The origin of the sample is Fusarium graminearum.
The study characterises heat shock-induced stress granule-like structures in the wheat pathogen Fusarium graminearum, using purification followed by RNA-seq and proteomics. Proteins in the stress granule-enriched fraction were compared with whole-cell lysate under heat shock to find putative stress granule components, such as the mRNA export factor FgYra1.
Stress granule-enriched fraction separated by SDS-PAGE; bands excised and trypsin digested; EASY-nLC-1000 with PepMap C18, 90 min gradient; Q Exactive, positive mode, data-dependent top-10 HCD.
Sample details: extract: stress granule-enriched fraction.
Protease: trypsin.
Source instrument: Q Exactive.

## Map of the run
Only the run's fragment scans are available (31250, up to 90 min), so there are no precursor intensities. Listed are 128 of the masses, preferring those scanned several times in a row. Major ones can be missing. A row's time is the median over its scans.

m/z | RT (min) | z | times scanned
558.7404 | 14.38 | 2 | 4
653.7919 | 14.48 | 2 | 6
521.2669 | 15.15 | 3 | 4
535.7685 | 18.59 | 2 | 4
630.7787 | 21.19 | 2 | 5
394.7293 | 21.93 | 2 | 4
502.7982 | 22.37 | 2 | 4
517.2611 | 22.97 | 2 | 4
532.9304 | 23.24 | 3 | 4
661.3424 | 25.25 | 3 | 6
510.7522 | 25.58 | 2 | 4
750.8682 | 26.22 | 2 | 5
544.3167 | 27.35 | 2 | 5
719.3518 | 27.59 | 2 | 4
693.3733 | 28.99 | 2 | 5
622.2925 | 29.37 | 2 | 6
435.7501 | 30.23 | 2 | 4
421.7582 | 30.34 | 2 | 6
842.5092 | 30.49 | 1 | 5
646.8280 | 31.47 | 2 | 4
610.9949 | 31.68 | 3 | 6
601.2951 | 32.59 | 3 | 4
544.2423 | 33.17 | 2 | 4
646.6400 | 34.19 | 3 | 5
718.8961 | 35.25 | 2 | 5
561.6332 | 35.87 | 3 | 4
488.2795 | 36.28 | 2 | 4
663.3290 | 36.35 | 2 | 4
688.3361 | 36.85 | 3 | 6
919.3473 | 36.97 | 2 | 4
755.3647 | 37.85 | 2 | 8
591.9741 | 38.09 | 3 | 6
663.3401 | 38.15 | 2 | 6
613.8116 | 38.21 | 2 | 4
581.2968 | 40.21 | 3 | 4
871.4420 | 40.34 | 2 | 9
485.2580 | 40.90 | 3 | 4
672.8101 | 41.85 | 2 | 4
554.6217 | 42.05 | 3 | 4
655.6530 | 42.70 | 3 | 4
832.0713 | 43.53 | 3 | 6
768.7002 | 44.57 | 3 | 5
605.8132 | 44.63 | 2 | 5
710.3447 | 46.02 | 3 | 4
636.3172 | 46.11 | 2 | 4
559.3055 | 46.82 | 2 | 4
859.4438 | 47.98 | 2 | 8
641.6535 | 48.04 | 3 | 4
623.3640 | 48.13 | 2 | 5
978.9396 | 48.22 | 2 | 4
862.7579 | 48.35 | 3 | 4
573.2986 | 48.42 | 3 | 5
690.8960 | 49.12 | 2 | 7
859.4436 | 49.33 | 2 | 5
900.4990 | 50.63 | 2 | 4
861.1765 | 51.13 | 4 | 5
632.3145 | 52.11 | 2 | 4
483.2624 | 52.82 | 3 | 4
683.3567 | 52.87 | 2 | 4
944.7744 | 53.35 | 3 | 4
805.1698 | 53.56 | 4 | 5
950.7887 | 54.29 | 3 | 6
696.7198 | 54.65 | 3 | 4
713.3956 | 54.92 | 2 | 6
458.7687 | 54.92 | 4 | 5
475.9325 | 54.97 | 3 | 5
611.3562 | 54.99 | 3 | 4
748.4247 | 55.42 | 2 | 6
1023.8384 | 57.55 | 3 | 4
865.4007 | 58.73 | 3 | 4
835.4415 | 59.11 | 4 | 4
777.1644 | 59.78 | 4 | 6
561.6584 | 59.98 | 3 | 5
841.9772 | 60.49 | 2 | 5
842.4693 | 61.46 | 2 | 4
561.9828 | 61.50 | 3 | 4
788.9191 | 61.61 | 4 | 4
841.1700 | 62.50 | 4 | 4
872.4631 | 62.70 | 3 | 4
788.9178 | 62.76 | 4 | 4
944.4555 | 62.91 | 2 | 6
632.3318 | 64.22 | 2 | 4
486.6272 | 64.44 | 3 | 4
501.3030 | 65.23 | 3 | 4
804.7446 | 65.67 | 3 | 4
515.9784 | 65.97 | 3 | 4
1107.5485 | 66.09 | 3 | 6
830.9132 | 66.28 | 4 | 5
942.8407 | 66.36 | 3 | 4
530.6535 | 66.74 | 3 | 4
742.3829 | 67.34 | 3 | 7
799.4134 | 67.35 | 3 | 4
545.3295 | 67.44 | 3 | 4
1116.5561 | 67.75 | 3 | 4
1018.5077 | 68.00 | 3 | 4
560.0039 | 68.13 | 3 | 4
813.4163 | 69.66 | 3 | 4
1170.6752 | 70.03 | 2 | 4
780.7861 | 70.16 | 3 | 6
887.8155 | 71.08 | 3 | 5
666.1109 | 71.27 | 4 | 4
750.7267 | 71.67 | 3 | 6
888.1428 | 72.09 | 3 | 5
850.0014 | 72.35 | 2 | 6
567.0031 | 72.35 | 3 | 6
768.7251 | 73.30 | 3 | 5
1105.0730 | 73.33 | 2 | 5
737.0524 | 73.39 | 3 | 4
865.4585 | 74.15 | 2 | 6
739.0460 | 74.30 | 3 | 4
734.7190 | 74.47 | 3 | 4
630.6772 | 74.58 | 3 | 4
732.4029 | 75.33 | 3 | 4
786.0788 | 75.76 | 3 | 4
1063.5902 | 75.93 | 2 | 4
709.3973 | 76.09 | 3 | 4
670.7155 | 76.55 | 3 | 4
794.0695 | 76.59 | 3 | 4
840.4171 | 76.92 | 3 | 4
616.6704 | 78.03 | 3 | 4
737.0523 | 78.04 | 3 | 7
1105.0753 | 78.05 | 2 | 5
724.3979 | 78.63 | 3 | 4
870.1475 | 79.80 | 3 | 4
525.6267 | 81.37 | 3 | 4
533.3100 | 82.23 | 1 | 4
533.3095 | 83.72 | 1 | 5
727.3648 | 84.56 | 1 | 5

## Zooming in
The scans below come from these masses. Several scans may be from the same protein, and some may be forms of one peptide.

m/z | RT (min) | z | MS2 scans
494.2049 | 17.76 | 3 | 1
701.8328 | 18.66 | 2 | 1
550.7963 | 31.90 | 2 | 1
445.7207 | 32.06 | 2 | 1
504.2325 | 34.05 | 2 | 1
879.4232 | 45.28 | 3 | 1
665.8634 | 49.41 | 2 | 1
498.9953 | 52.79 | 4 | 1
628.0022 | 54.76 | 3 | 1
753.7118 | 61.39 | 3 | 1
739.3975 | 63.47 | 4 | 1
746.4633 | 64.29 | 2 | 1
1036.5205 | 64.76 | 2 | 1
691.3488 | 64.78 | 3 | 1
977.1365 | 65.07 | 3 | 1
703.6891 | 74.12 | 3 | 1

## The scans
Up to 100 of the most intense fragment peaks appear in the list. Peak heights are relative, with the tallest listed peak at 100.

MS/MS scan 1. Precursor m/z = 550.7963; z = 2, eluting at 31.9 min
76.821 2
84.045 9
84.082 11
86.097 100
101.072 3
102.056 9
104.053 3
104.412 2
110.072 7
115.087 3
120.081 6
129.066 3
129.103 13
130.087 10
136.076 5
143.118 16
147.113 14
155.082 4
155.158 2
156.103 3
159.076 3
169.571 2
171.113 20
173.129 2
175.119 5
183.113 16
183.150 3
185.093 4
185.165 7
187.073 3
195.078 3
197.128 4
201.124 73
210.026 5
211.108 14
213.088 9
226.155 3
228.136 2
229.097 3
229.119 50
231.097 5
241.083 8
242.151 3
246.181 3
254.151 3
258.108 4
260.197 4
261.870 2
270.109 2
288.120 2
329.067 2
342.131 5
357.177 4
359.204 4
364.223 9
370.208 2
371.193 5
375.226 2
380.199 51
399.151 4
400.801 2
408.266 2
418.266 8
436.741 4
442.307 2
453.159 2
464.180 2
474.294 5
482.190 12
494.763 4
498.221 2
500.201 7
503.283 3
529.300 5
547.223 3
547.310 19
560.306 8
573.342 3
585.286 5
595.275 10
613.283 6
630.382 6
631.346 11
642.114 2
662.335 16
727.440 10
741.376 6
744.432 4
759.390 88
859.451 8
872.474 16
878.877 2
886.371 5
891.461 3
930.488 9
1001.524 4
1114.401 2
Explained peaks:
* 147.11 = y1 +K
* 260.20 = y2 +L
* 418.27 = y4 +GT
* 547.31 = y5 +E
* 662.34 = y6 +D
* 759.39 = y7 +P
* 380.20 = y7++
* 872.47 = y8 +L
* 436.74 = y8++
* 229.12 = b2 +EV
* 129.10 = y1-H2O
* 130.09 = y1-NH3
* 529.30 = y5-H2O
* 741.38 = y7-H2O
* 371.19 = y7-H2O++
* 211.11 = b2-H2O
* 102.06 = a1
* 201.12 = a2
* 159.08 = int. GT
* 185.09 = int. PD-CO
* 187.07 = int. EG
* 213.09 = int. PD
* 270.11 = int. EGT-H2O
* 288.12 = int. EGT
* 342.13 = int. PDE
* 399.15 = int. PDEG
* 500.20 = int. PDEGT
* 613.28 = int. PDEGTL
* 84.05 = Imm-E-H2O
* 84.08 = Imm-K-NH3
* 86.10 = Imm-L/I
Match: EVLPDEGTLK (0.99)
Source protein: 7alpha-cephem-methoxylase P8 chain (FUG_LOCUS145324, A0A4E9DRN5, Gibberella zeae)

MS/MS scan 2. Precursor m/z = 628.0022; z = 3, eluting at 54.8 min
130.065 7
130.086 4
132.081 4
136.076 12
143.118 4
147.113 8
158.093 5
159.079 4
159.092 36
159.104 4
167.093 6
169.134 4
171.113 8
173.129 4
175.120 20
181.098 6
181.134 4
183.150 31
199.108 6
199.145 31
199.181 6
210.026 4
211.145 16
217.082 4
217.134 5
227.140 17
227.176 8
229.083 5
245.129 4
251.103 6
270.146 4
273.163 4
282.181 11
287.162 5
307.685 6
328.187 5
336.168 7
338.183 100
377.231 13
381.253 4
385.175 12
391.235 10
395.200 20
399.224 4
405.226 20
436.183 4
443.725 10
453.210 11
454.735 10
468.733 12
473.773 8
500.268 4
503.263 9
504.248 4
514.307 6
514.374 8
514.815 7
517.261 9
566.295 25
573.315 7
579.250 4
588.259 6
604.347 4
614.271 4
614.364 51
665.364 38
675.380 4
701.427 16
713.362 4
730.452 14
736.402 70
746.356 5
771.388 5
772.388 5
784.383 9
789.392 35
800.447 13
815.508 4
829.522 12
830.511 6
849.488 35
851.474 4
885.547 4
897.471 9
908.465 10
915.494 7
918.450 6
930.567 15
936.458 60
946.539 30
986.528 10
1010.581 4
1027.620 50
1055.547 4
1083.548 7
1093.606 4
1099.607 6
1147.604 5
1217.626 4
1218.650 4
Explained peaks:
* 175.12 = y1 +R
* 338.18 = y2 +Y
* 453.21 = y3 +D
* 566.30 = y4 +I
* 665.36 = y5 +V
* 736.40 = y6 +A
* 849.49 = y7 +L
* 946.54 = y8 +P
* 473.77 = y8++
* 1093.61 = y9 +F
* 211.15 = b2 +PI
* 405.23 = b4 +GH
* 573.32 = b6 +PA
* 287.16 = b6++
* 789.39 = b8 +TD
* 395.20 = b8++
* 936.46 = b9 +F
* 468.73 = b9++
* 517.26 = b10++ +P
* 1217.63 = b12 +LA
* 158.09 = y1-NH3
* 436.18 = y3-NH3
* 771.39 = b8-H2O
* 918.45 = b9-H2O
* 183.15 = a2
* 377.23 = a4
* 908.47 = a9
* 143.12 = int. IG-CO
* 171.11 = int. IG
* 217.08 = int. TD
* 217.13 = int. FP-CO
* 245.13 = int. FP
* 270.15 = int. PAT
* 282.18 = int. PLA
* 328.19 = int. VID
* 381.25 = int. PLAV
* 385.18 = int. PATD
* 399.22 = int. AVID
* 136.08 = Imm-Y
Match: PIGHPATDFPLAVIDYR (0.99)
Source protein: 7alpha-cephem-methoxylase P8 chain (FUG_LOCUS145324, A0A4E9DRN5, Gibberella zeae)

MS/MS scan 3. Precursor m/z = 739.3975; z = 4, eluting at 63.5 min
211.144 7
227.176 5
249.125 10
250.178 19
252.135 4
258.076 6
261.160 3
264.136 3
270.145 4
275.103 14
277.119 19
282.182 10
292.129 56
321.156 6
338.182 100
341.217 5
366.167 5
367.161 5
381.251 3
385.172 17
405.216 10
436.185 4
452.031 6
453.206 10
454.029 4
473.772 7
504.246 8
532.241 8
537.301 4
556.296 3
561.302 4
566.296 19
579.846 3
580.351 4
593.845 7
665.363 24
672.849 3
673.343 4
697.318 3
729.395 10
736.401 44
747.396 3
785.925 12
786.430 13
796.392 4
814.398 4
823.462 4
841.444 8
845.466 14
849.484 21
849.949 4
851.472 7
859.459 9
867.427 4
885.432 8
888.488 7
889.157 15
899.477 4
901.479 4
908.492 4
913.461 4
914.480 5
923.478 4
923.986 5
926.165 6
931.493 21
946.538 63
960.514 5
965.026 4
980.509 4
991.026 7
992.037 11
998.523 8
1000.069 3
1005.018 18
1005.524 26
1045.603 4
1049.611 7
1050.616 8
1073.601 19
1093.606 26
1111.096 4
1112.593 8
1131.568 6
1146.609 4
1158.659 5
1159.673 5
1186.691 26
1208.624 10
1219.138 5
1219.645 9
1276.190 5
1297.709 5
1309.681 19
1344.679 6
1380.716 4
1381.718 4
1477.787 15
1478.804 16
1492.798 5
Against scan 2, the neutral mass is about 1072.58 Da heavier. The peaks in common include that scan's y3, y4, y5, y6, y7, y8, y8++ and y9. Shifted by that mass, divided by the ion's charge: that scan's b4 to 1477.79 (b12 here), b6++ to 823.46 (b14++ here), b8++ to 931.49 (b16++ here), b9++ to 1005.02 (b17++ here).
Explained peaks:
* 338.18 = y2 +YR
* 453.21 = y3 +D
* 566.30 = y4 +I
* 665.36 = y5 +V
* 736.40 = y6 +A
* 849.48 = y7 +L
* 946.54 = y8 +P
* 473.77 = y8++
* 1093.61 = y9 +F
* 1208.62 = y10 +D
* 1309.68 = y11 +T
* 1380.72 = y12 +A
* 1112.59 = y19++
* 1219.14 = y21++ +NV
* 888.49 = y23+++ +II
* 292.13 = b2 +YQ
* 405.22 = b3 +I
* 1073.60 = b8
* 537.30 = b8++
* 1477.79 = b12
* 823.46 = b14++ +PA
* 931.49 = b16++ +TD
* 1005.02 = b17++ +F
* 321.16 = y2-NH3
* 436.19 = y3-NH3
* 275.10 = b2-NH3
* 899.48 = b7-H2O
* 1381.72 = b24-H2O++
* 264.14 = a2
* 211.14 = int. PI
* 227.18 = int. II
* 252.14 = int. PAT-H2O
* 270.15 = int. PAT
* 282.18 = int. PLA
* 341.22 = int. IIN
* 381.25 = int. PLAV
* 385.17 = int. PATD
* 532.24 = int. PATDF
* 556.30 = int. NVWR
* 1005.52 = b17++ M+1
* 1219.65 = y21++ M+1
Match: YQIINVWRPIGHPATDFPLAVIDYR (0.99)
Source protein: 7alpha-cephem-methoxylase P8 chain (FUG_LOCUS145324, A0A4E9DRN5, Gibberella zeae)

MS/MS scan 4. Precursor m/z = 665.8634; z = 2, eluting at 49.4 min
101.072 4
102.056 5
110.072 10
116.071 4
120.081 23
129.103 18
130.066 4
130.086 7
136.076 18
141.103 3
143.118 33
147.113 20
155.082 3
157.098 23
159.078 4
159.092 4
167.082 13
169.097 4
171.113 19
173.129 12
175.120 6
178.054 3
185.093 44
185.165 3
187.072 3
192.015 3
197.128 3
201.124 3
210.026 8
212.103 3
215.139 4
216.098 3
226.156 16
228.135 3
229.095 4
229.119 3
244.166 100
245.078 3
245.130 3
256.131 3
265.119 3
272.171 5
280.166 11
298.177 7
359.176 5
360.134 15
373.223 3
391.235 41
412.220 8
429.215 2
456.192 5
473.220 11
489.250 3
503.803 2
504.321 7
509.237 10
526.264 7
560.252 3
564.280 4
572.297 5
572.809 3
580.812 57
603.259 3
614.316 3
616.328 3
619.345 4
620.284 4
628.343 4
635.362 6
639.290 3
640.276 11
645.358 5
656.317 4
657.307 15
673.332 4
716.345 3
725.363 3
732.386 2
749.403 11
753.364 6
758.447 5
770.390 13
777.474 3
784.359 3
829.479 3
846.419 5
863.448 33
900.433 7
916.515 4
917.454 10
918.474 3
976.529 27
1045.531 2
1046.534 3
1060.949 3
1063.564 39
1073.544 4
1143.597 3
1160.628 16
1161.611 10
Explained peaks:
* 147.11 = y1 +K
* 244.17 = y2 +P
* 391.24 = y3 +F
* 504.32 = y4 +I
* 635.36 = y5 +M
* 749.40 = y6 +N
* 863.45 = y7 +N
* 976.53 = y8 +I
* 1063.56 = y9 +S
* 580.81 = y10++ +P
* 616.33 = y11++ +A
* 171.11 = b2 +VA
* 129.10 = y1-H2O
* 130.09 = y1-NH3
* 226.16 = y2-H2O
* 373.22 = y3-H2O
* 846.42 = y7-NH3
* 1046.53 = y9-NH3
* 1143.60 = y10-NH3
* 572.30 = y10-NH3++
* 143.12 = a2
* 141.10 = int. AP-CO
* 157.10 = int. PS-CO
* 167.08 = int. PS-H2O
* 169.10 = int. AP
* 173.13 = int. SI-CO
* 185.09 = int. PS
* 201.12 = int. SI
* 228.14 = int. IN
* 229.10 = int. NN
* 245.13 = int. MI
* 256.13 = int. APS
* 280.17 = int. PSI-H2O
* 298.18 = int. PSI
* 359.18 = int. NMI
* 360.13 = int. NNM
* 412.22 = int. PSIN
* 473.22 = int. INNM
* 526.26 = int. PSINN
* 657.31 = int. PSINNM
* 120.08 = Imm-F
Match: VAPSINNMIFPK (0.99)
Source protein: Chromosome 2, complete genome (FGRAMPH1_01T13363, A0A1C3YMV5, Gibberella zeae)

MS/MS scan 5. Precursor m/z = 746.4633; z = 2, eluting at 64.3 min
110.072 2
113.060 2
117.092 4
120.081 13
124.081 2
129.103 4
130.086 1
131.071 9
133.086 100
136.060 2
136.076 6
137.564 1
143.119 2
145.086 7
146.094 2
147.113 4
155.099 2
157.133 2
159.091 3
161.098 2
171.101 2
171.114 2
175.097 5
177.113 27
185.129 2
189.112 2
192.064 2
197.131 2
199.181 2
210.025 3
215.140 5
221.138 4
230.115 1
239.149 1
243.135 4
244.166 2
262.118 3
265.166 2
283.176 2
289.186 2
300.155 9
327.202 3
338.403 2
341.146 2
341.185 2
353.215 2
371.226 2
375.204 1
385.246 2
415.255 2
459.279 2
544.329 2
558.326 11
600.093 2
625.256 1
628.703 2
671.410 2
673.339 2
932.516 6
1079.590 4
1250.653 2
Explained peaks:
* 544.33 = y4
* 459.28 = y7++ +LFL
* 558.33 = b5-NH3
* 671.41 = b6-NH3
* 120.08 = Imm-F
Match: KIVSFLFLNVRR (0.45) / another sequence or form (0.55)
Source protein: Uncharacterized protein (FUG_LOCUS306174, A0A4E9DF71, Gibberella zeae), if the peptide is right
Looks chimeric with: LEGLFNFLPATAAK/2 at m/z 746.41, with y1 147.11, b2 243.14, y3 289.19, b3 300.16, y9 932.52, y10 1079.59

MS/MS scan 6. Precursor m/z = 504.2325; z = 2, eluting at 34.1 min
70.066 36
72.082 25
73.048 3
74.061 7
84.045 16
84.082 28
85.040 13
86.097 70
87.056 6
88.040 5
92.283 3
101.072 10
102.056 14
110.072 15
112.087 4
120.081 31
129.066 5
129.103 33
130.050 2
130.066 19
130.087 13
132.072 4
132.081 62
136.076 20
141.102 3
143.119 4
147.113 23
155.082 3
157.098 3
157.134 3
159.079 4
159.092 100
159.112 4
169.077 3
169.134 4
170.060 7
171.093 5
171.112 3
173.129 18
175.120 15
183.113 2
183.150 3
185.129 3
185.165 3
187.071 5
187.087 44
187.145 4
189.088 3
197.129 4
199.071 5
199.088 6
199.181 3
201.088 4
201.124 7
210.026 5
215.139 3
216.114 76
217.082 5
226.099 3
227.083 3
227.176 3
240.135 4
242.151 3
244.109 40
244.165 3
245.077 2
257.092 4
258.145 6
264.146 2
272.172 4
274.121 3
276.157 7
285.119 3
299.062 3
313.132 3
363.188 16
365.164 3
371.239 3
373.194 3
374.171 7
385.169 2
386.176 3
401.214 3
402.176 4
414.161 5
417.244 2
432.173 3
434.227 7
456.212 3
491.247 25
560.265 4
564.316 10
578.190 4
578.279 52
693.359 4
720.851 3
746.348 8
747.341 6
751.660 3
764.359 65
Explained peaks:
* 147.11 = y1 +K
* 276.16 = y2 +E
* 363.19 = y3 +S
* 434.23 = y4 +A
* 491.25 = y5 +G
* 578.28 = y6 +S
* 764.36 = y7 +W
* 244.11 = b2 +GW
* 129.10 = y1-H2O
* 130.09 = y1-NH3
* 258.15 = y2-H2O
* 560.27 = y6-H2O
* 746.35 = y7-H2O
* 374.17 = y7-NH3++
* 226.10 = b2-H2O
* 216.11 = a2
* 402.18 = int. WSGA
* 84.05 = Imm-E-H2O
* 84.08 = Imm-K-NH3
* 102.06 = Imm-E
* 159.09 = Imm-W
Match: GWWSGASEK (0.99)
Source protein: Chromosome 2, complete genome (FGRAMPH1_01T13363, A0A1C3YMV5, Gibberella zeae)

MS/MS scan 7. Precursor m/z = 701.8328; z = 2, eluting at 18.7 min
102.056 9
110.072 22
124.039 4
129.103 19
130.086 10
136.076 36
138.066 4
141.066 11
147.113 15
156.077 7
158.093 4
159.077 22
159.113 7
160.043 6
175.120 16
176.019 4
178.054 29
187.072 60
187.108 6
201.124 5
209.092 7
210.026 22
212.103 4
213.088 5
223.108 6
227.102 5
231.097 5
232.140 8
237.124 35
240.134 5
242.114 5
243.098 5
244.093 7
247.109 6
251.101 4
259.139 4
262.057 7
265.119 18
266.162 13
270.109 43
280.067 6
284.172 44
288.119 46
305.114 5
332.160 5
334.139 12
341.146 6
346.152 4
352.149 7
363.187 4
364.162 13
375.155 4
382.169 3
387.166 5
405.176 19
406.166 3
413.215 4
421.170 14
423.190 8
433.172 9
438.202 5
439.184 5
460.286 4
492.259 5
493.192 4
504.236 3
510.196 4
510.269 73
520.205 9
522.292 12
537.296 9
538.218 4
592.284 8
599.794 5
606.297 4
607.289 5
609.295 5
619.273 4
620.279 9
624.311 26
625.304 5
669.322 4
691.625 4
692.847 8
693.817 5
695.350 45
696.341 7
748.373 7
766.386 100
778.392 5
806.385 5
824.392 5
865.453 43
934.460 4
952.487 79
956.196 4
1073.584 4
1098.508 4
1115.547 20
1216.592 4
Explained peaks:
* 147.11 = y1 +K
* 284.17 = y2 +H
* 413.22 = y3 +E
* 510.27 = y4 +P
* 624.31 = y5 +N
* 695.35 = y6 +A
* 766.39 = y7 +A
* 865.45 = y8 +V
* 952.49 = y9 +S
* 1115.55 = y10 +Y
* 1216.59 = y11 +T
* 187.07 = b2 +GE
* 288.12 = b3 +T
* 538.22 = b5 +YS
* 129.10 = y1-H2O
* 130.09 = y1-NH3
* 266.16 = y2-H2O
* 492.26 = y4-H2O
* 606.30 = y5-H2O
* 607.29 = y5-NH3
* 748.37 = y7-H2O
* 599.79 = y11-H2O++
* 270.11 = b3-H2O
* 433.17 = b4-H2O
* 520.21 = b5-H2O
* 619.27 = b6-H2O
* 159.08 = a2
* 159.11 = int. SV-CO
* 187.11 = int. SV
* 209.09 = int. PE-H2O
* 212.10 = int. NP
* 213.09 = int. ET-H2O
* 223.11 = int. YS-CO
* 227.10 = int. PE
* 231.10 = int. ET
* 237.12 = int. TY-CO
* 247.11 = int. TY-H2O
* 251.10 = int. YS
* 265.12 = int. TY
* 334.14 = int. TYS-H2O
* 341.15 = int. NPE
* 346.15 = int. PEH-H2O
* 352.15 = int. TYS
* 364.16 = int. PEH
* 102.06 = Imm-E
* 110.07 = Imm-H
* 136.08 = Imm-Y
Match: GETYSVAANPEHK (0.99)
Source protein: 7alpha-cephem-methoxylase P8 chain (FUG_LOCUS145324, A0A4E9DRN5, Gibberella zeae)

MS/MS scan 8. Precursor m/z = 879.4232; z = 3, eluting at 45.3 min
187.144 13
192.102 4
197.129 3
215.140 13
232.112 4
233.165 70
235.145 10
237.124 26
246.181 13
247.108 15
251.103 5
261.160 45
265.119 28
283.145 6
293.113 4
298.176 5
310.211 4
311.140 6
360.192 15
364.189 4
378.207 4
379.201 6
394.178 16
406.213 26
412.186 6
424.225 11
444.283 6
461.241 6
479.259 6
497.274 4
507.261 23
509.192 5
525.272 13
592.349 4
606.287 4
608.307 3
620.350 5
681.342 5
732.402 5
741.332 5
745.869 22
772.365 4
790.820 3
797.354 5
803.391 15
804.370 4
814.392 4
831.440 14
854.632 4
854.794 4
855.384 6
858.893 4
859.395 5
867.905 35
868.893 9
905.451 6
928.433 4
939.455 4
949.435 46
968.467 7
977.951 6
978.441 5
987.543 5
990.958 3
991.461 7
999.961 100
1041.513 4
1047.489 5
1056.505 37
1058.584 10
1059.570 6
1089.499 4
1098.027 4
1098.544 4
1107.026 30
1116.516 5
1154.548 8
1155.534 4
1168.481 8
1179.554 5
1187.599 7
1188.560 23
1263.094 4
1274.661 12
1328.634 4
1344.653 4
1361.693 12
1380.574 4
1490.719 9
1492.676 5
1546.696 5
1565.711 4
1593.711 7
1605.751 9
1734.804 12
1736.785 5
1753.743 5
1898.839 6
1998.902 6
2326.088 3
Explained peaks:
* 246.18 = y2 +VK
* 406.21 = y3 +C[Carbamidomethyl]
* 831.44 = y7
* 987.54 = y8 +R
* 1058.58 = y9 +A
* 1274.66 = y11 +SE
* 1361.69 = y12 +S
* 681.34 = y12++
* 1490.72 = y13 +E
* 745.87 = y13++
* 1605.75 = y14 +D
* 803.39 = y14++
* 1734.80 = y15 +E
* 867.91 = y15++
* 949.44 = y16++ +Y
* 1998.90 = y17 +T
* 999.96 = y17++
* 1056.51 = y18++ +I
* 1107.03 = y19++ +T
* 1188.56 = y20++ +Y
* 261.16 = b2 +LF
* 424.23 = b3 +Y
* 525.27 = b4 +T
* 1344.65 = y12-NH3
* 858.89 = y15-H2O++
* 859.40 = y15-NH3++
* 990.96 = y17-H2O++
* 1047.49 = y18-H2O++
* 1098.03 = y19-H2O++
* 1179.55 = y20-H2O++
* 507.26 = b4-H2O
* 620.35 = b5-H2O
* 233.17 = a2
* 497.27 = a4
* 187.14 = int. TI-CO
* 197.13 = int. TI-H2O
* 215.14 = int. TI
* 237.12 = int. YT-CO
* 247.11 = int. YT-H2O
* 265.12 = int. YT
* 283.15 = int. FY-CO
* 293.11 = int. YE
* 311.14 = int. FY
* 360.19 = int. YTI-H2O
* 378.21 = int. YTI
* 394.18 = int. FYT-H2O
* 412.19 = int. FYT
* 509.19 = int. TYED
* 991.46 = y17-H2O++ M+1
Match: LFYTITYEDESSEARPTNIC[Carbamidomethyl]VK (0.99)
Source protein: Chromosome 2, complete genome (FGRAMPH1_01T13363, A0A1C3YMV5, Gibberella zeae)

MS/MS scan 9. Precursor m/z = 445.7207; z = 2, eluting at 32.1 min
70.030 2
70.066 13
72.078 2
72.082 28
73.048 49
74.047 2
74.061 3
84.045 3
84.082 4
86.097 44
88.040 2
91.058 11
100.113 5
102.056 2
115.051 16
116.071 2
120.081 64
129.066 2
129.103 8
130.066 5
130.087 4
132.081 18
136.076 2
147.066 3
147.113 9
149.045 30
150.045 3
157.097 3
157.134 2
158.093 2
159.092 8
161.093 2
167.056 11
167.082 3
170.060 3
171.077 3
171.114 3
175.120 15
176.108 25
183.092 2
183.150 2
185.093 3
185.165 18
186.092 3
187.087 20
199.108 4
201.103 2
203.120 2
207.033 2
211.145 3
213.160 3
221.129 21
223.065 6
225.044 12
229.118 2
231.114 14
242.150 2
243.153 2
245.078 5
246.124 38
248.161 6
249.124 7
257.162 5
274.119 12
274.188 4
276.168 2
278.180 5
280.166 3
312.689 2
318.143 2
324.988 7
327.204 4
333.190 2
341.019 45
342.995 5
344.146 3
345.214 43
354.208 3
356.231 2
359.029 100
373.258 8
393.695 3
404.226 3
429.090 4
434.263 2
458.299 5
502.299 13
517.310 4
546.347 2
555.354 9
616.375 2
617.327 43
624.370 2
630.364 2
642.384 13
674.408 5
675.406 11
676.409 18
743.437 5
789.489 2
Explained peaks:
* 175.12 = y1 +R
* 274.19 = y2 +V
* 373.26 = y3 +V
* 502.30 = y4 +E
* 617.33 = y5 +D
* 274.12 = b2 +SW
* 158.09 = y1-NH3
* 257.16 = y2-NH3
* 356.23 = y3-NH3
* 393.70 = y6-NH3++
* 246.12 = a2
* 72.08 = Imm-V
* 84.05 = Imm-E-H2O
* 88.04 = Imm-D
* 102.06 = Imm-E
* 159.09 = Imm-W
Match: SWDEVVR (0.85) / another sequence or form (0.15)
Source protein: Chromosome 2, complete genome (FGRAMPH1_01T13363, A0A1C3YMV5, Gibberella zeae)
Looks chimeric with: FTSPLPTK/2 at m/z 445.75, with y1 147.11, y2 248.16, b2 249.12, y3 345.21, y4 458.30, y5 555.35, y6 642.38, y7 743.44

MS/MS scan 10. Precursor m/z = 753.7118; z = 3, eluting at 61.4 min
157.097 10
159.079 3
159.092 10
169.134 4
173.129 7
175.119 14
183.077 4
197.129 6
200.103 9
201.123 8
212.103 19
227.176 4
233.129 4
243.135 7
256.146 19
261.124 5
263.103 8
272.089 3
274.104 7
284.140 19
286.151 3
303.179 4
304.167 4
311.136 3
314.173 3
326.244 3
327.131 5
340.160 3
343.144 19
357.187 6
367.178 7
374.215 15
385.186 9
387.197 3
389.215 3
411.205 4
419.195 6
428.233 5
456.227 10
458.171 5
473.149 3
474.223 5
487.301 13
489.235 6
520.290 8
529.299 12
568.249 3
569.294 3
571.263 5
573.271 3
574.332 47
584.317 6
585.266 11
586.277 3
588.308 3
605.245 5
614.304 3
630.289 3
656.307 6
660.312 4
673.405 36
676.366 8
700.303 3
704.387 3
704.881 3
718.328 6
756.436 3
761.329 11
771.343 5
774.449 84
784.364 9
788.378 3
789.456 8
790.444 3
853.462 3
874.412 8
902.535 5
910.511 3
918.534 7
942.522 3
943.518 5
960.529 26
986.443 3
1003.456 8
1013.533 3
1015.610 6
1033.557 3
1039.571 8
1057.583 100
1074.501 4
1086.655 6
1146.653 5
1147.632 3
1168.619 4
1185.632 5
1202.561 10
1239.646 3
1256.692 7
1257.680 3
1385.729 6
Explained peaks:
* 175.12 = y1 +R
* 303.18 = y2 +Q
* 374.22 = y3 +A
* 487.30 = y4 +L
* 574.33 = y5 +S
* 673.41 = y6 +V
* 774.45 = y7 +T
* 960.53 = y8 +W
* 1057.58 = y9 +P
* 529.30 = y9++
* 1185.63 = y10 +Q
* 1256.69 = y11 +A
* 1385.73 = y12 +E
* 157.10 = b2 +GV
* 304.17 = b3 +F
* 419.20 = b4 +D
* 630.29 = b6 +PN
* 761.33 = b7 +M
* 874.41 = b8 +I
* 1003.46 = b9 +E
* 1074.50 = b10 +A
* 1202.56 = b11 +Q
* 357.19 = y3-NH3
* 756.44 = y7-H2O
* 942.52 = y8-H2O
* 1039.57 = y9-H2O
* 520.29 = y9-H2O++
* 1168.62 = y10-NH3
* 584.32 = y10-H2O++
* 1239.65 = y11-NH3
* 286.15 = b3-H2O
* 986.44 = b9-NH3
* 173.13 = int. TV-CO
* 200.10 = int. AQ
* 201.12 = int. TV
* 212.10 = int. PN
* 243.14 = int. IE
* 256.15 = int. PW-CO
* 263.10 = int. FD
* 284.14 = int. PW
* 314.17 = int. IEA
* 327.13 = int. DPN
* 343.14 = int. PNM
* 367.18 = int. PWT-H2O
* 385.19 = int. PWT
* 456.23 = int. PNMI
* 458.17 = int. DPNM
* 656.31 = int. PNMIEA
* 159.09 = Imm-W
Match: GVFDPNMIEAQPWTVSLAQR (0.99)
Source protein: Chromosome 2, complete genome (FGRAMPH1_01T13363, A0A1C3YMV5, Gibberella zeae)

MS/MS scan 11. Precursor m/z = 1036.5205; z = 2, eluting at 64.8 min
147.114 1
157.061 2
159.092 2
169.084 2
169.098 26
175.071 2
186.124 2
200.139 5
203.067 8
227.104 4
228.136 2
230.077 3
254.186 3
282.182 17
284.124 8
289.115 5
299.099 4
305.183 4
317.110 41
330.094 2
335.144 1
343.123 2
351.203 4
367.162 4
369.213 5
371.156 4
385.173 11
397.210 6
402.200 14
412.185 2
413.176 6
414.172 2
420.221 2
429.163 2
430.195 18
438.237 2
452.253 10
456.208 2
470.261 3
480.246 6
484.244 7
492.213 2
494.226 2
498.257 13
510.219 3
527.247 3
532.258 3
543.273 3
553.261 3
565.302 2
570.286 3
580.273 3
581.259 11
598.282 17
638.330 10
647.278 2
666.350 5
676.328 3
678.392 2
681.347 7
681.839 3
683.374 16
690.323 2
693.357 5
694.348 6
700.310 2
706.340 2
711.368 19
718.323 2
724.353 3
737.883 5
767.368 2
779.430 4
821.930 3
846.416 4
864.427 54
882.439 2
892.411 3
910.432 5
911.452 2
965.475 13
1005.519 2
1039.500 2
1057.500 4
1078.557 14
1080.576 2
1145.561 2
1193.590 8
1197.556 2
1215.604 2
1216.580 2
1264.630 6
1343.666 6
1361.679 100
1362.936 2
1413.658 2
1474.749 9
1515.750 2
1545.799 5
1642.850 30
Explained peaks:
* 147.11 = y1 +K
* 305.18 = y3 +SA
* 452.25 = y4 +F
* 638.33 = y5 +W
* 767.37 = y6 +E
* 864.43 = y7 +P
* 965.48 = y8 +T
* 1078.56 = y9 +L
* 1193.59 = y10 +D
* 1264.63 = y11 +A
* 1361.68 = y12 +P
* 681.35 = y12++
* 1474.75 = y13 +L
* 737.88 = y13++
* 1545.80 = y14 +A
* 1642.85 = y15 +P
* 821.93 = y15++
* 203.07 = b2 +SD
* 317.11 = b3 +N
* 430.20 = b4 +L
* 527.25 = b5 +P
* 598.28 = b6 +A
* 711.37 = b7 +L
* 200.14 = y2-H2O
* 846.42 = y7-H2O
* 1343.67 = y12-H2O
* 299.10 = b3-H2O
* 412.19 = b4-H2O
* 510.22 = b5-NH3
* 580.27 = b6-H2O
* 581.26 = b6-NH3
* 693.36 = b7-H2O
* 694.35 = b7-NH3
* 175.07 = a2
* 289.12 = a3
* 402.20 = a4
* 570.29 = a6
* 683.37 = a7
* 169.10 = int. PA
* 227.10 = int. PE
* 228.14 = int. NL
* 230.08 = int. DN
* 282.18 = int. LPA
* 284.12 = int. PAD
* 397.21 = int. LPAD
* 498.26 = int. PADLT
* 565.30 = int. PALPAD
* 718.32 = int. PEWFSA
* 159.09 = Imm-W
Match: SDNLPALPADLTPEWFSAK (0.99)
Source protein: Chromosome 2, complete genome (FGRAMPH1_01T13363, A0A1C3YMV5, Gibberella zeae)

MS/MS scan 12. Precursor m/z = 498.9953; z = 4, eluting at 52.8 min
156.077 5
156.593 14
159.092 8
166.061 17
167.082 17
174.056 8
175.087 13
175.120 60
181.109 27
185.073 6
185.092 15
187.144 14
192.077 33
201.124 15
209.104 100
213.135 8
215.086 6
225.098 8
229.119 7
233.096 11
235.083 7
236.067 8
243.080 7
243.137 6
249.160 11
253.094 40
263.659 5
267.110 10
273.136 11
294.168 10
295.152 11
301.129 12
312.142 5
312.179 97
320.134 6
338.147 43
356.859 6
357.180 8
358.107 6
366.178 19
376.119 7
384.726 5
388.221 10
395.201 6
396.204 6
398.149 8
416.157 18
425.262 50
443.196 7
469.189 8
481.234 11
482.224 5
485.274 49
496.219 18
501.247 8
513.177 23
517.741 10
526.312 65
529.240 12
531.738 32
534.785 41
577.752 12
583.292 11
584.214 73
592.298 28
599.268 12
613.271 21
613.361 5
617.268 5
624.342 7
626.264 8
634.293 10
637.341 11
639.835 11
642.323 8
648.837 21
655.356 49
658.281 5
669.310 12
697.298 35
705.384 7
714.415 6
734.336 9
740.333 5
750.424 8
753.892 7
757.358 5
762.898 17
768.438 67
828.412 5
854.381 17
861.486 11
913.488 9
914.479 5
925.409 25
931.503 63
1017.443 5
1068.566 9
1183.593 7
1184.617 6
Explained peaks:
* 175.12 = y1 +R
* 312.18 = y2 +H
* 156.59 = y2++
* 425.26 = y3 +L
* 213.14 = y3++
* 526.31 = y4 +T
* 263.66 = y4++
* 655.36 = y5 +E
* 768.44 = y6 +L
* 384.73 = y6++
* 931.50 = y7 +Y
* 1068.57 = y8 +H
* 534.79 = y8++
* 356.86 = y8+++
* 1183.59 = y9 +D
* 592.30 = y9++
* 395.20 = y9+++
* 648.84 = y10++ +L
* 705.38 = y11++ +I
* 762.90 = y12++ +D
* 828.41 = y13++ +M
* 481.23 = y15++++ +HE
* 209.10 = b2 +AH
* 338.15 = b3 +E
* 469.19 = b4 +M
* 584.21 = b5 +D
* 697.30 = b6 +I
* 925.41 = b8 +LD
* 531.74 = b9++ +H
* 613.27 = b10++ +Y
* 734.34 = b12++ +LE
* 294.17 = y2-H2O
* 295.15 = y2-NH3
* 637.34 = y5-H2O
* 750.42 = y6-H2O
* 913.49 = y7-H2O
* 914.48 = y7-NH3
* 583.29 = y9-H2O++
* 639.84 = y10-H2O++
* 753.89 = y12-H2O++
* 320.13 = b3-H2O
* 181.11 = a2
* 201.12 = int. DI-CO
* 225.10 = int. DH-CO
* 229.12 = int. DI
* 243.14 = int. LE
* 253.09 = int. DH
* 267.11 = int. HE
* 273.14 = int. HY-CO
* 301.13 = int. HY
* 358.11 = int. EMD-H2O
* 366.18 = int. LDH
* 376.12 = int. EMD
* 398.15 = int. HEM
* 416.16 = int. DHY
* 513.18 = int. HEMD
* 529.24 = int. LDHY
Match: AHEMDILDHYLETLHR (0.99)
Source protein: Chromosome 2, complete genome (FGRAMPH1_01T13363, A0A1C3YMV5, Gibberella zeae)

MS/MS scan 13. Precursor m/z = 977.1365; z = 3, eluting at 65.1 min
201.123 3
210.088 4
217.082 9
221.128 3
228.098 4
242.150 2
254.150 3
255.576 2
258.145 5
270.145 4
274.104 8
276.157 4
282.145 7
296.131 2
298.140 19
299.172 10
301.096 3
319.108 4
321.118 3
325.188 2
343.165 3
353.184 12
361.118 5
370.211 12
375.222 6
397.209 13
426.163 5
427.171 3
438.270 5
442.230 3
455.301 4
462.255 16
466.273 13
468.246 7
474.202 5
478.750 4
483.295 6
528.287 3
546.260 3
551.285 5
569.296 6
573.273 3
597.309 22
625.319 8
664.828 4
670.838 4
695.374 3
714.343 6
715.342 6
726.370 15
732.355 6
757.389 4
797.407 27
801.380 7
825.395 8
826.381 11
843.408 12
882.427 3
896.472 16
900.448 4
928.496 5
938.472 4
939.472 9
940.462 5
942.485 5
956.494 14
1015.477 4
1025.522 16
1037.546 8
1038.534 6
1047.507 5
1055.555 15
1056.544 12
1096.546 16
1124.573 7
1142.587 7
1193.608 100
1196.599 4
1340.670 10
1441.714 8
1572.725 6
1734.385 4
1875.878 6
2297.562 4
Explained peaks:
* 276.16 = y2 +EK
* 375.22 = y3 +V
* 462.26 = y4 +S
* 625.32 = y5 +Y
* 726.37 = y6 +T
* 797.41 = y7 +A
* 896.47 = y8 +V
* 1025.52 = y9 +E
* 1096.55 = y10 +A
* 1193.61 = y11 +P
* 597.31 = y11++
* 1340.67 = y12 +F
* 670.84 = y12++
* 1441.71 = y13 +T
* 801.38 = y14++ +C[Carbamidomethyl]
* 299.17 = b3 +QGI
* 370.21 = b4 +A
* 483.30 = b5 +I
* 843.41 = b8 +MND
* 956.49 = b9 +L
* 1055.56 = b10 +V
* 1142.59 = b11 +S
* 258.15 = y2-H2O
* 282.15 = b3-NH3
* 353.18 = b4-NH3
* 466.27 = b5-NH3
* 825.40 = b8-H2O
* 826.38 = b8-NH3
* 938.47 = b9-H2O
* 939.47 = b9-NH3
* 1037.55 = b10-H2O
* 1038.53 = b10-NH3
* 1124.57 = b11-H2O
* 1572.73 = b15-NH3
* 455.30 = a5
* 928.50 = a9
* 217.08 = int. SE
* 242.15 = int. GIA
* 274.10 = int. SEG
* 298.14 = int. PAE
* 301.10 = int. GC[Carbamidomethyl]T-H2O
* 319.11 = int. GC[Carbamidomethyl]T
* 343.17 = int. NDL
* 361.12 = int. MND
* 397.21 = int. PAEV
* 442.23 = int. NDLV
* 468.25 = int. PAEVA
* 474.20 = int. IMND
* 569.30 = int. PAEVAT
Match: QGIAIMNDLVSEGC[Carbamidomethyl]TFPAEVATYSVEK (0.99)
Source protein: Chromosome 2, complete genome (FGRAMPH1_01T13363, A0A1C3YMV5, Gibberella zeae)

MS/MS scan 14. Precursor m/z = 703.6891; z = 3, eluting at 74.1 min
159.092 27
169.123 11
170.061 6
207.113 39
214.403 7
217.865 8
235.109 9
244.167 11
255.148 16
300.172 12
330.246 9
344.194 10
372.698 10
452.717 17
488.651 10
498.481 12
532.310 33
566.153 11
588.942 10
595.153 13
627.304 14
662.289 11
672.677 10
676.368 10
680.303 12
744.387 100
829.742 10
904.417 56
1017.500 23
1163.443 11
Explained peaks:
* 532.31 = y5
* 744.39 = y7 +PD
* 372.70 = y7++
* 904.42 = y8 +C[Carbamidomethyl]
* 452.72 = y8++
* 1017.50 = y9 +I
* 235.11 = b2 +SF
* 680.30 = b6
* 344.19 = y3-H2O
* 662.29 = b6-H2O
* 207.11 = a2
* 300.17 = int. IW
* 159.09 = Imm-W
Match: SFMTNVIWLIC[Carbamidomethyl]PDGLQSK (0.90)
Source protein: Chromosome 2, complete genome (FGRAMPH1_01T13363, A0A1C3YMV5, Gibberella zeae)

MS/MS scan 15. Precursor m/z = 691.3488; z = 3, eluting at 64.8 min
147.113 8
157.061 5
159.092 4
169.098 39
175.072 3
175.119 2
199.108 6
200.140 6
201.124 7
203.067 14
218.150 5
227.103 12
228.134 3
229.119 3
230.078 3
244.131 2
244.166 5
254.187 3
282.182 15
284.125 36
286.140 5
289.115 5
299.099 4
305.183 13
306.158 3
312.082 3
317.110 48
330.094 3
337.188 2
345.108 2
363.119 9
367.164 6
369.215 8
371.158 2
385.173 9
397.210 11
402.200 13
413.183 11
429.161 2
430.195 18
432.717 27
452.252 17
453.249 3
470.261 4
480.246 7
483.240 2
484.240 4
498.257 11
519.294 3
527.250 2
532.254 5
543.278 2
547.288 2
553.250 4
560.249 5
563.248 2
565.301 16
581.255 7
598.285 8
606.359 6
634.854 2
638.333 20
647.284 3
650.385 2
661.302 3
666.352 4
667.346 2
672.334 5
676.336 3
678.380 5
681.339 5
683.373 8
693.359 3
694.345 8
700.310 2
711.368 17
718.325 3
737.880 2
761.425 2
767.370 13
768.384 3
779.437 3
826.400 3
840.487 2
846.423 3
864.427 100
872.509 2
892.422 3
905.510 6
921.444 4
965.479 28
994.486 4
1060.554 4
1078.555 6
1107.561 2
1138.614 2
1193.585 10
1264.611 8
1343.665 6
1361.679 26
The same neutral mass as scan 11, in a different charge state and at about the same time. Shared peaks include scan 11's y7, y8, y9, y10, y11, y12, y12++ and y13++.
Explained peaks:
* 147.11 = y1 +K
* 218.15 = y2 +A
* 305.18 = y3 +S
* 452.25 = y4 +F
* 638.33 = y5 +W
* 767.37 = y6 +E
* 864.43 = y7 +P
* 432.72 = y7++
* 965.48 = y8 +T
* 483.24 = y8++
* 1078.56 = y9 +L
* 1193.59 = y10 +D
* 1264.61 = y11 +A
* 1361.68 = y12 +P
* 681.34 = y12++
* 737.88 = y13++ +L
* 203.07 = b2 +SD
* 317.11 = b3 +N
* 430.20 = b4 +L
* 527.25 = b5 +P
* 598.29 = b6 +A
* 711.37 = b7 +L
* 994.49 = b10 +PAD
* 1107.56 = b11 +L
* 200.14 = y2-H2O
* 201.12 = y2-NH3
* 846.42 = y7-H2O
* 1060.55 = y9-H2O
* 1343.67 = y12-H2O
* 672.33 = y12-H2O++
* 299.10 = b3-H2O
* 581.26 = b6-NH3
* 693.36 = b7-H2O
* 694.35 = b7-NH3
* 175.07 = a2
* 289.12 = a3
* 402.20 = a4
* 683.37 = a7
* 169.10 = int. PA
* 199.11 = int. TP
* 227.10 = int. PE
* 228.13 = int. NL
* 229.12 = int. DL
* 230.08 = int. DN
* 282.18 = int. LPA
* 284.13 = int. PAD
* 397.21 = int. LPAD
* 413.18 = int. PEW
* 498.26 = int. PADLT
* 560.25 = int. PEWF
* 565.30 = int. PALPAD
* 647.28 = int. PEWFS
* 718.33 = int. PEWFSA
* 159.09 = Imm-W
Match: SDNLPALPADLTPEWFSAK (0.99)
Source protein: Chromosome 2, complete genome (FGRAMPH1_01T13363, A0A1C3YMV5, Gibberella zeae)

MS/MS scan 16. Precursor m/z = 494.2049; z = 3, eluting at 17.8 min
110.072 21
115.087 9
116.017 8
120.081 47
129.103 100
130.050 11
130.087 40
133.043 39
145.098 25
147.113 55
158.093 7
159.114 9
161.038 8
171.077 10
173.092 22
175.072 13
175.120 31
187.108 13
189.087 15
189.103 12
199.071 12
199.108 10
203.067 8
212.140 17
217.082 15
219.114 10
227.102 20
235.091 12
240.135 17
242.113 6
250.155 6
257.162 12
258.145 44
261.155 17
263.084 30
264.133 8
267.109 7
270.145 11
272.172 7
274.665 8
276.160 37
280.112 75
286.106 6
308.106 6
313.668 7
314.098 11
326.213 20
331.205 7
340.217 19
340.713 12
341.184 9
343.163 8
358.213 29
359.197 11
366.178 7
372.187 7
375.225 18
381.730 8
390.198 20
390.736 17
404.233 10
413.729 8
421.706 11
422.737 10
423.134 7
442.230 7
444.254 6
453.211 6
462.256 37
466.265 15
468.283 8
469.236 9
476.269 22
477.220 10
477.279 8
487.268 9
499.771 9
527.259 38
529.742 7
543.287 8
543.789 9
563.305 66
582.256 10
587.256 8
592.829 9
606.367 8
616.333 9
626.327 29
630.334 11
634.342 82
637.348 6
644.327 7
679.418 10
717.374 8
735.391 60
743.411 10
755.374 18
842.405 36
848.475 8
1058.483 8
Explained peaks:
* 147.11 = y1 +K
* 261.16 = y3 +GG
* 390.20 = y4 +E
* 527.26 = y5 +H
* 264.13 = y5++
* 626.33 = y6 +V
* 313.67 = y6++
* 755.37 = y7 +E
* 842.41 = y8 +S
* 421.71 = y8++
* 1058.48 = y10 +SE
* 529.74 = y10++
* 587.26 = y11++ +D
* 308.11 = b2 +C[Carbamidomethyl]F
* 423.13 = b3 +D
* 129.10 = y1-H2O
* 130.09 = y1-NH3
* 187.11 = y2-NH3
* 372.19 = y4-H2O
* 477.22 = y9-H2O++
* 133.04 = a1
* 280.11 = a2
* 366.18 = int. EVH
* 453.21 = int. SEVH
* 110.07 = Imm-H
* 120.08 = Imm-F
Match: C[Carbamidomethyl]FDSESEVHEGGK (0.99)
Source protein: 7alpha-cephem-methoxylase P8 chain (FUG_LOCUS145324, A0A4E9DRN5, Gibberella zeae)
Looks chimeric with: M[Oxidation]KKPELTATSVEK/3 at m/z 493.27, with y3 375.23, b3 404.23, y4 462.26, y5 563.31, b5 630.33, y6 634.34, y7 735.39, b6 743.41, y8 848.48

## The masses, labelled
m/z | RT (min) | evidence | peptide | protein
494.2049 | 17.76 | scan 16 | C[Carbamidomethyl]FDSESEVHEGGK | 7alpha-cephem-methoxylase P8 chain (A0A4E9DRN5)
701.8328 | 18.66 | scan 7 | GETYSVAANPEHK | 7alpha-cephem-methoxylase P8 chain (A0A4E9DRN5)
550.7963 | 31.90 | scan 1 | EVLPDEGTLK | 7alpha-cephem-methoxylase P8 chain (A0A4E9DRN5)
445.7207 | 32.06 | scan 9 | SWDEVVR | Chromosome 2, complete genome (A0A1C3YMV5)
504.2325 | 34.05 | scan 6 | GWWSGASEK | Chromosome 2, complete genome (A0A1C3YMV5)
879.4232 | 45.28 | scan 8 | LFYTITYEDESSEARPTNIC[Carbamidomethyl]VK | Chromosome 2, complete genome (A0A1C3YMV5)
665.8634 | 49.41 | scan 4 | VAPSINNMIFPK | Chromosome 2, complete genome (A0A1C3YMV5)
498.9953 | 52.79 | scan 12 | AHEMDILDHYLETLHR | Chromosome 2, complete genome (A0A1C3YMV5)
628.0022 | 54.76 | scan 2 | PIGHPATDFPLAVIDYR | 7alpha-cephem-methoxylase P8 chain (A0A4E9DRN5)
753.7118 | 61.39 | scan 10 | GVFDPNMIEAQPWTVSLAQR | Chromosome 2, complete genome (A0A1C3YMV5)
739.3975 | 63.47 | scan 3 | YQIINVWRPIGHPATDFPLAVIDYR | 7alpha-cephem-methoxylase P8 chain (A0A4E9DRN5)
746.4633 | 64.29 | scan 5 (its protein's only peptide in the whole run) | KIVSFLFLNVRR (only a guess) | Uncharacterized protein (A0A4E9DF71), if the peptide is right (rests on one peptide)
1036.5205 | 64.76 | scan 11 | SDNLPALPADLTPEWFSAK | Chromosome 2, complete genome (A0A1C3YMV5)
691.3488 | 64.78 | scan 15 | SDNLPALPADLTPEWFSAK | Chromosome 2, complete genome (A0A1C3YMV5)
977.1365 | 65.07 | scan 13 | QGIAIMNDLVSEGC[Carbamidomethyl]TFPAEVATYSVEK | Chromosome 2, complete genome (A0A1C3YMV5)
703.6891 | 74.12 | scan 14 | SFMTNVIWLIC[Carbamidomethyl]PDGLQSK | Chromosome 2, complete genome (A0A1C3YMV5)

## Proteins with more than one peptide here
- Scans 1, 2, 3, 7 and 16: 5 peptides of 7alpha-cephem-methoxylase P8 chain (FUG_LOCUS145324, A0A4E9DRN5, Gibberella zeae). These scans cover residues 155-179, 207-216, 225-237 and 254-266 of its 301 residues.
- Scans 4, 6, 8, 9, 10, 11, 12, 13, 14 and 15: 9 peptides of Chromosome 2, complete genome (FGRAMPH1_01T13363, A0A1C3YMV5, Gibberella zeae). These scans cover residues 22-40, 61-102, 110-157, 197-203, 288-303 and 324-341 of its 372 residues.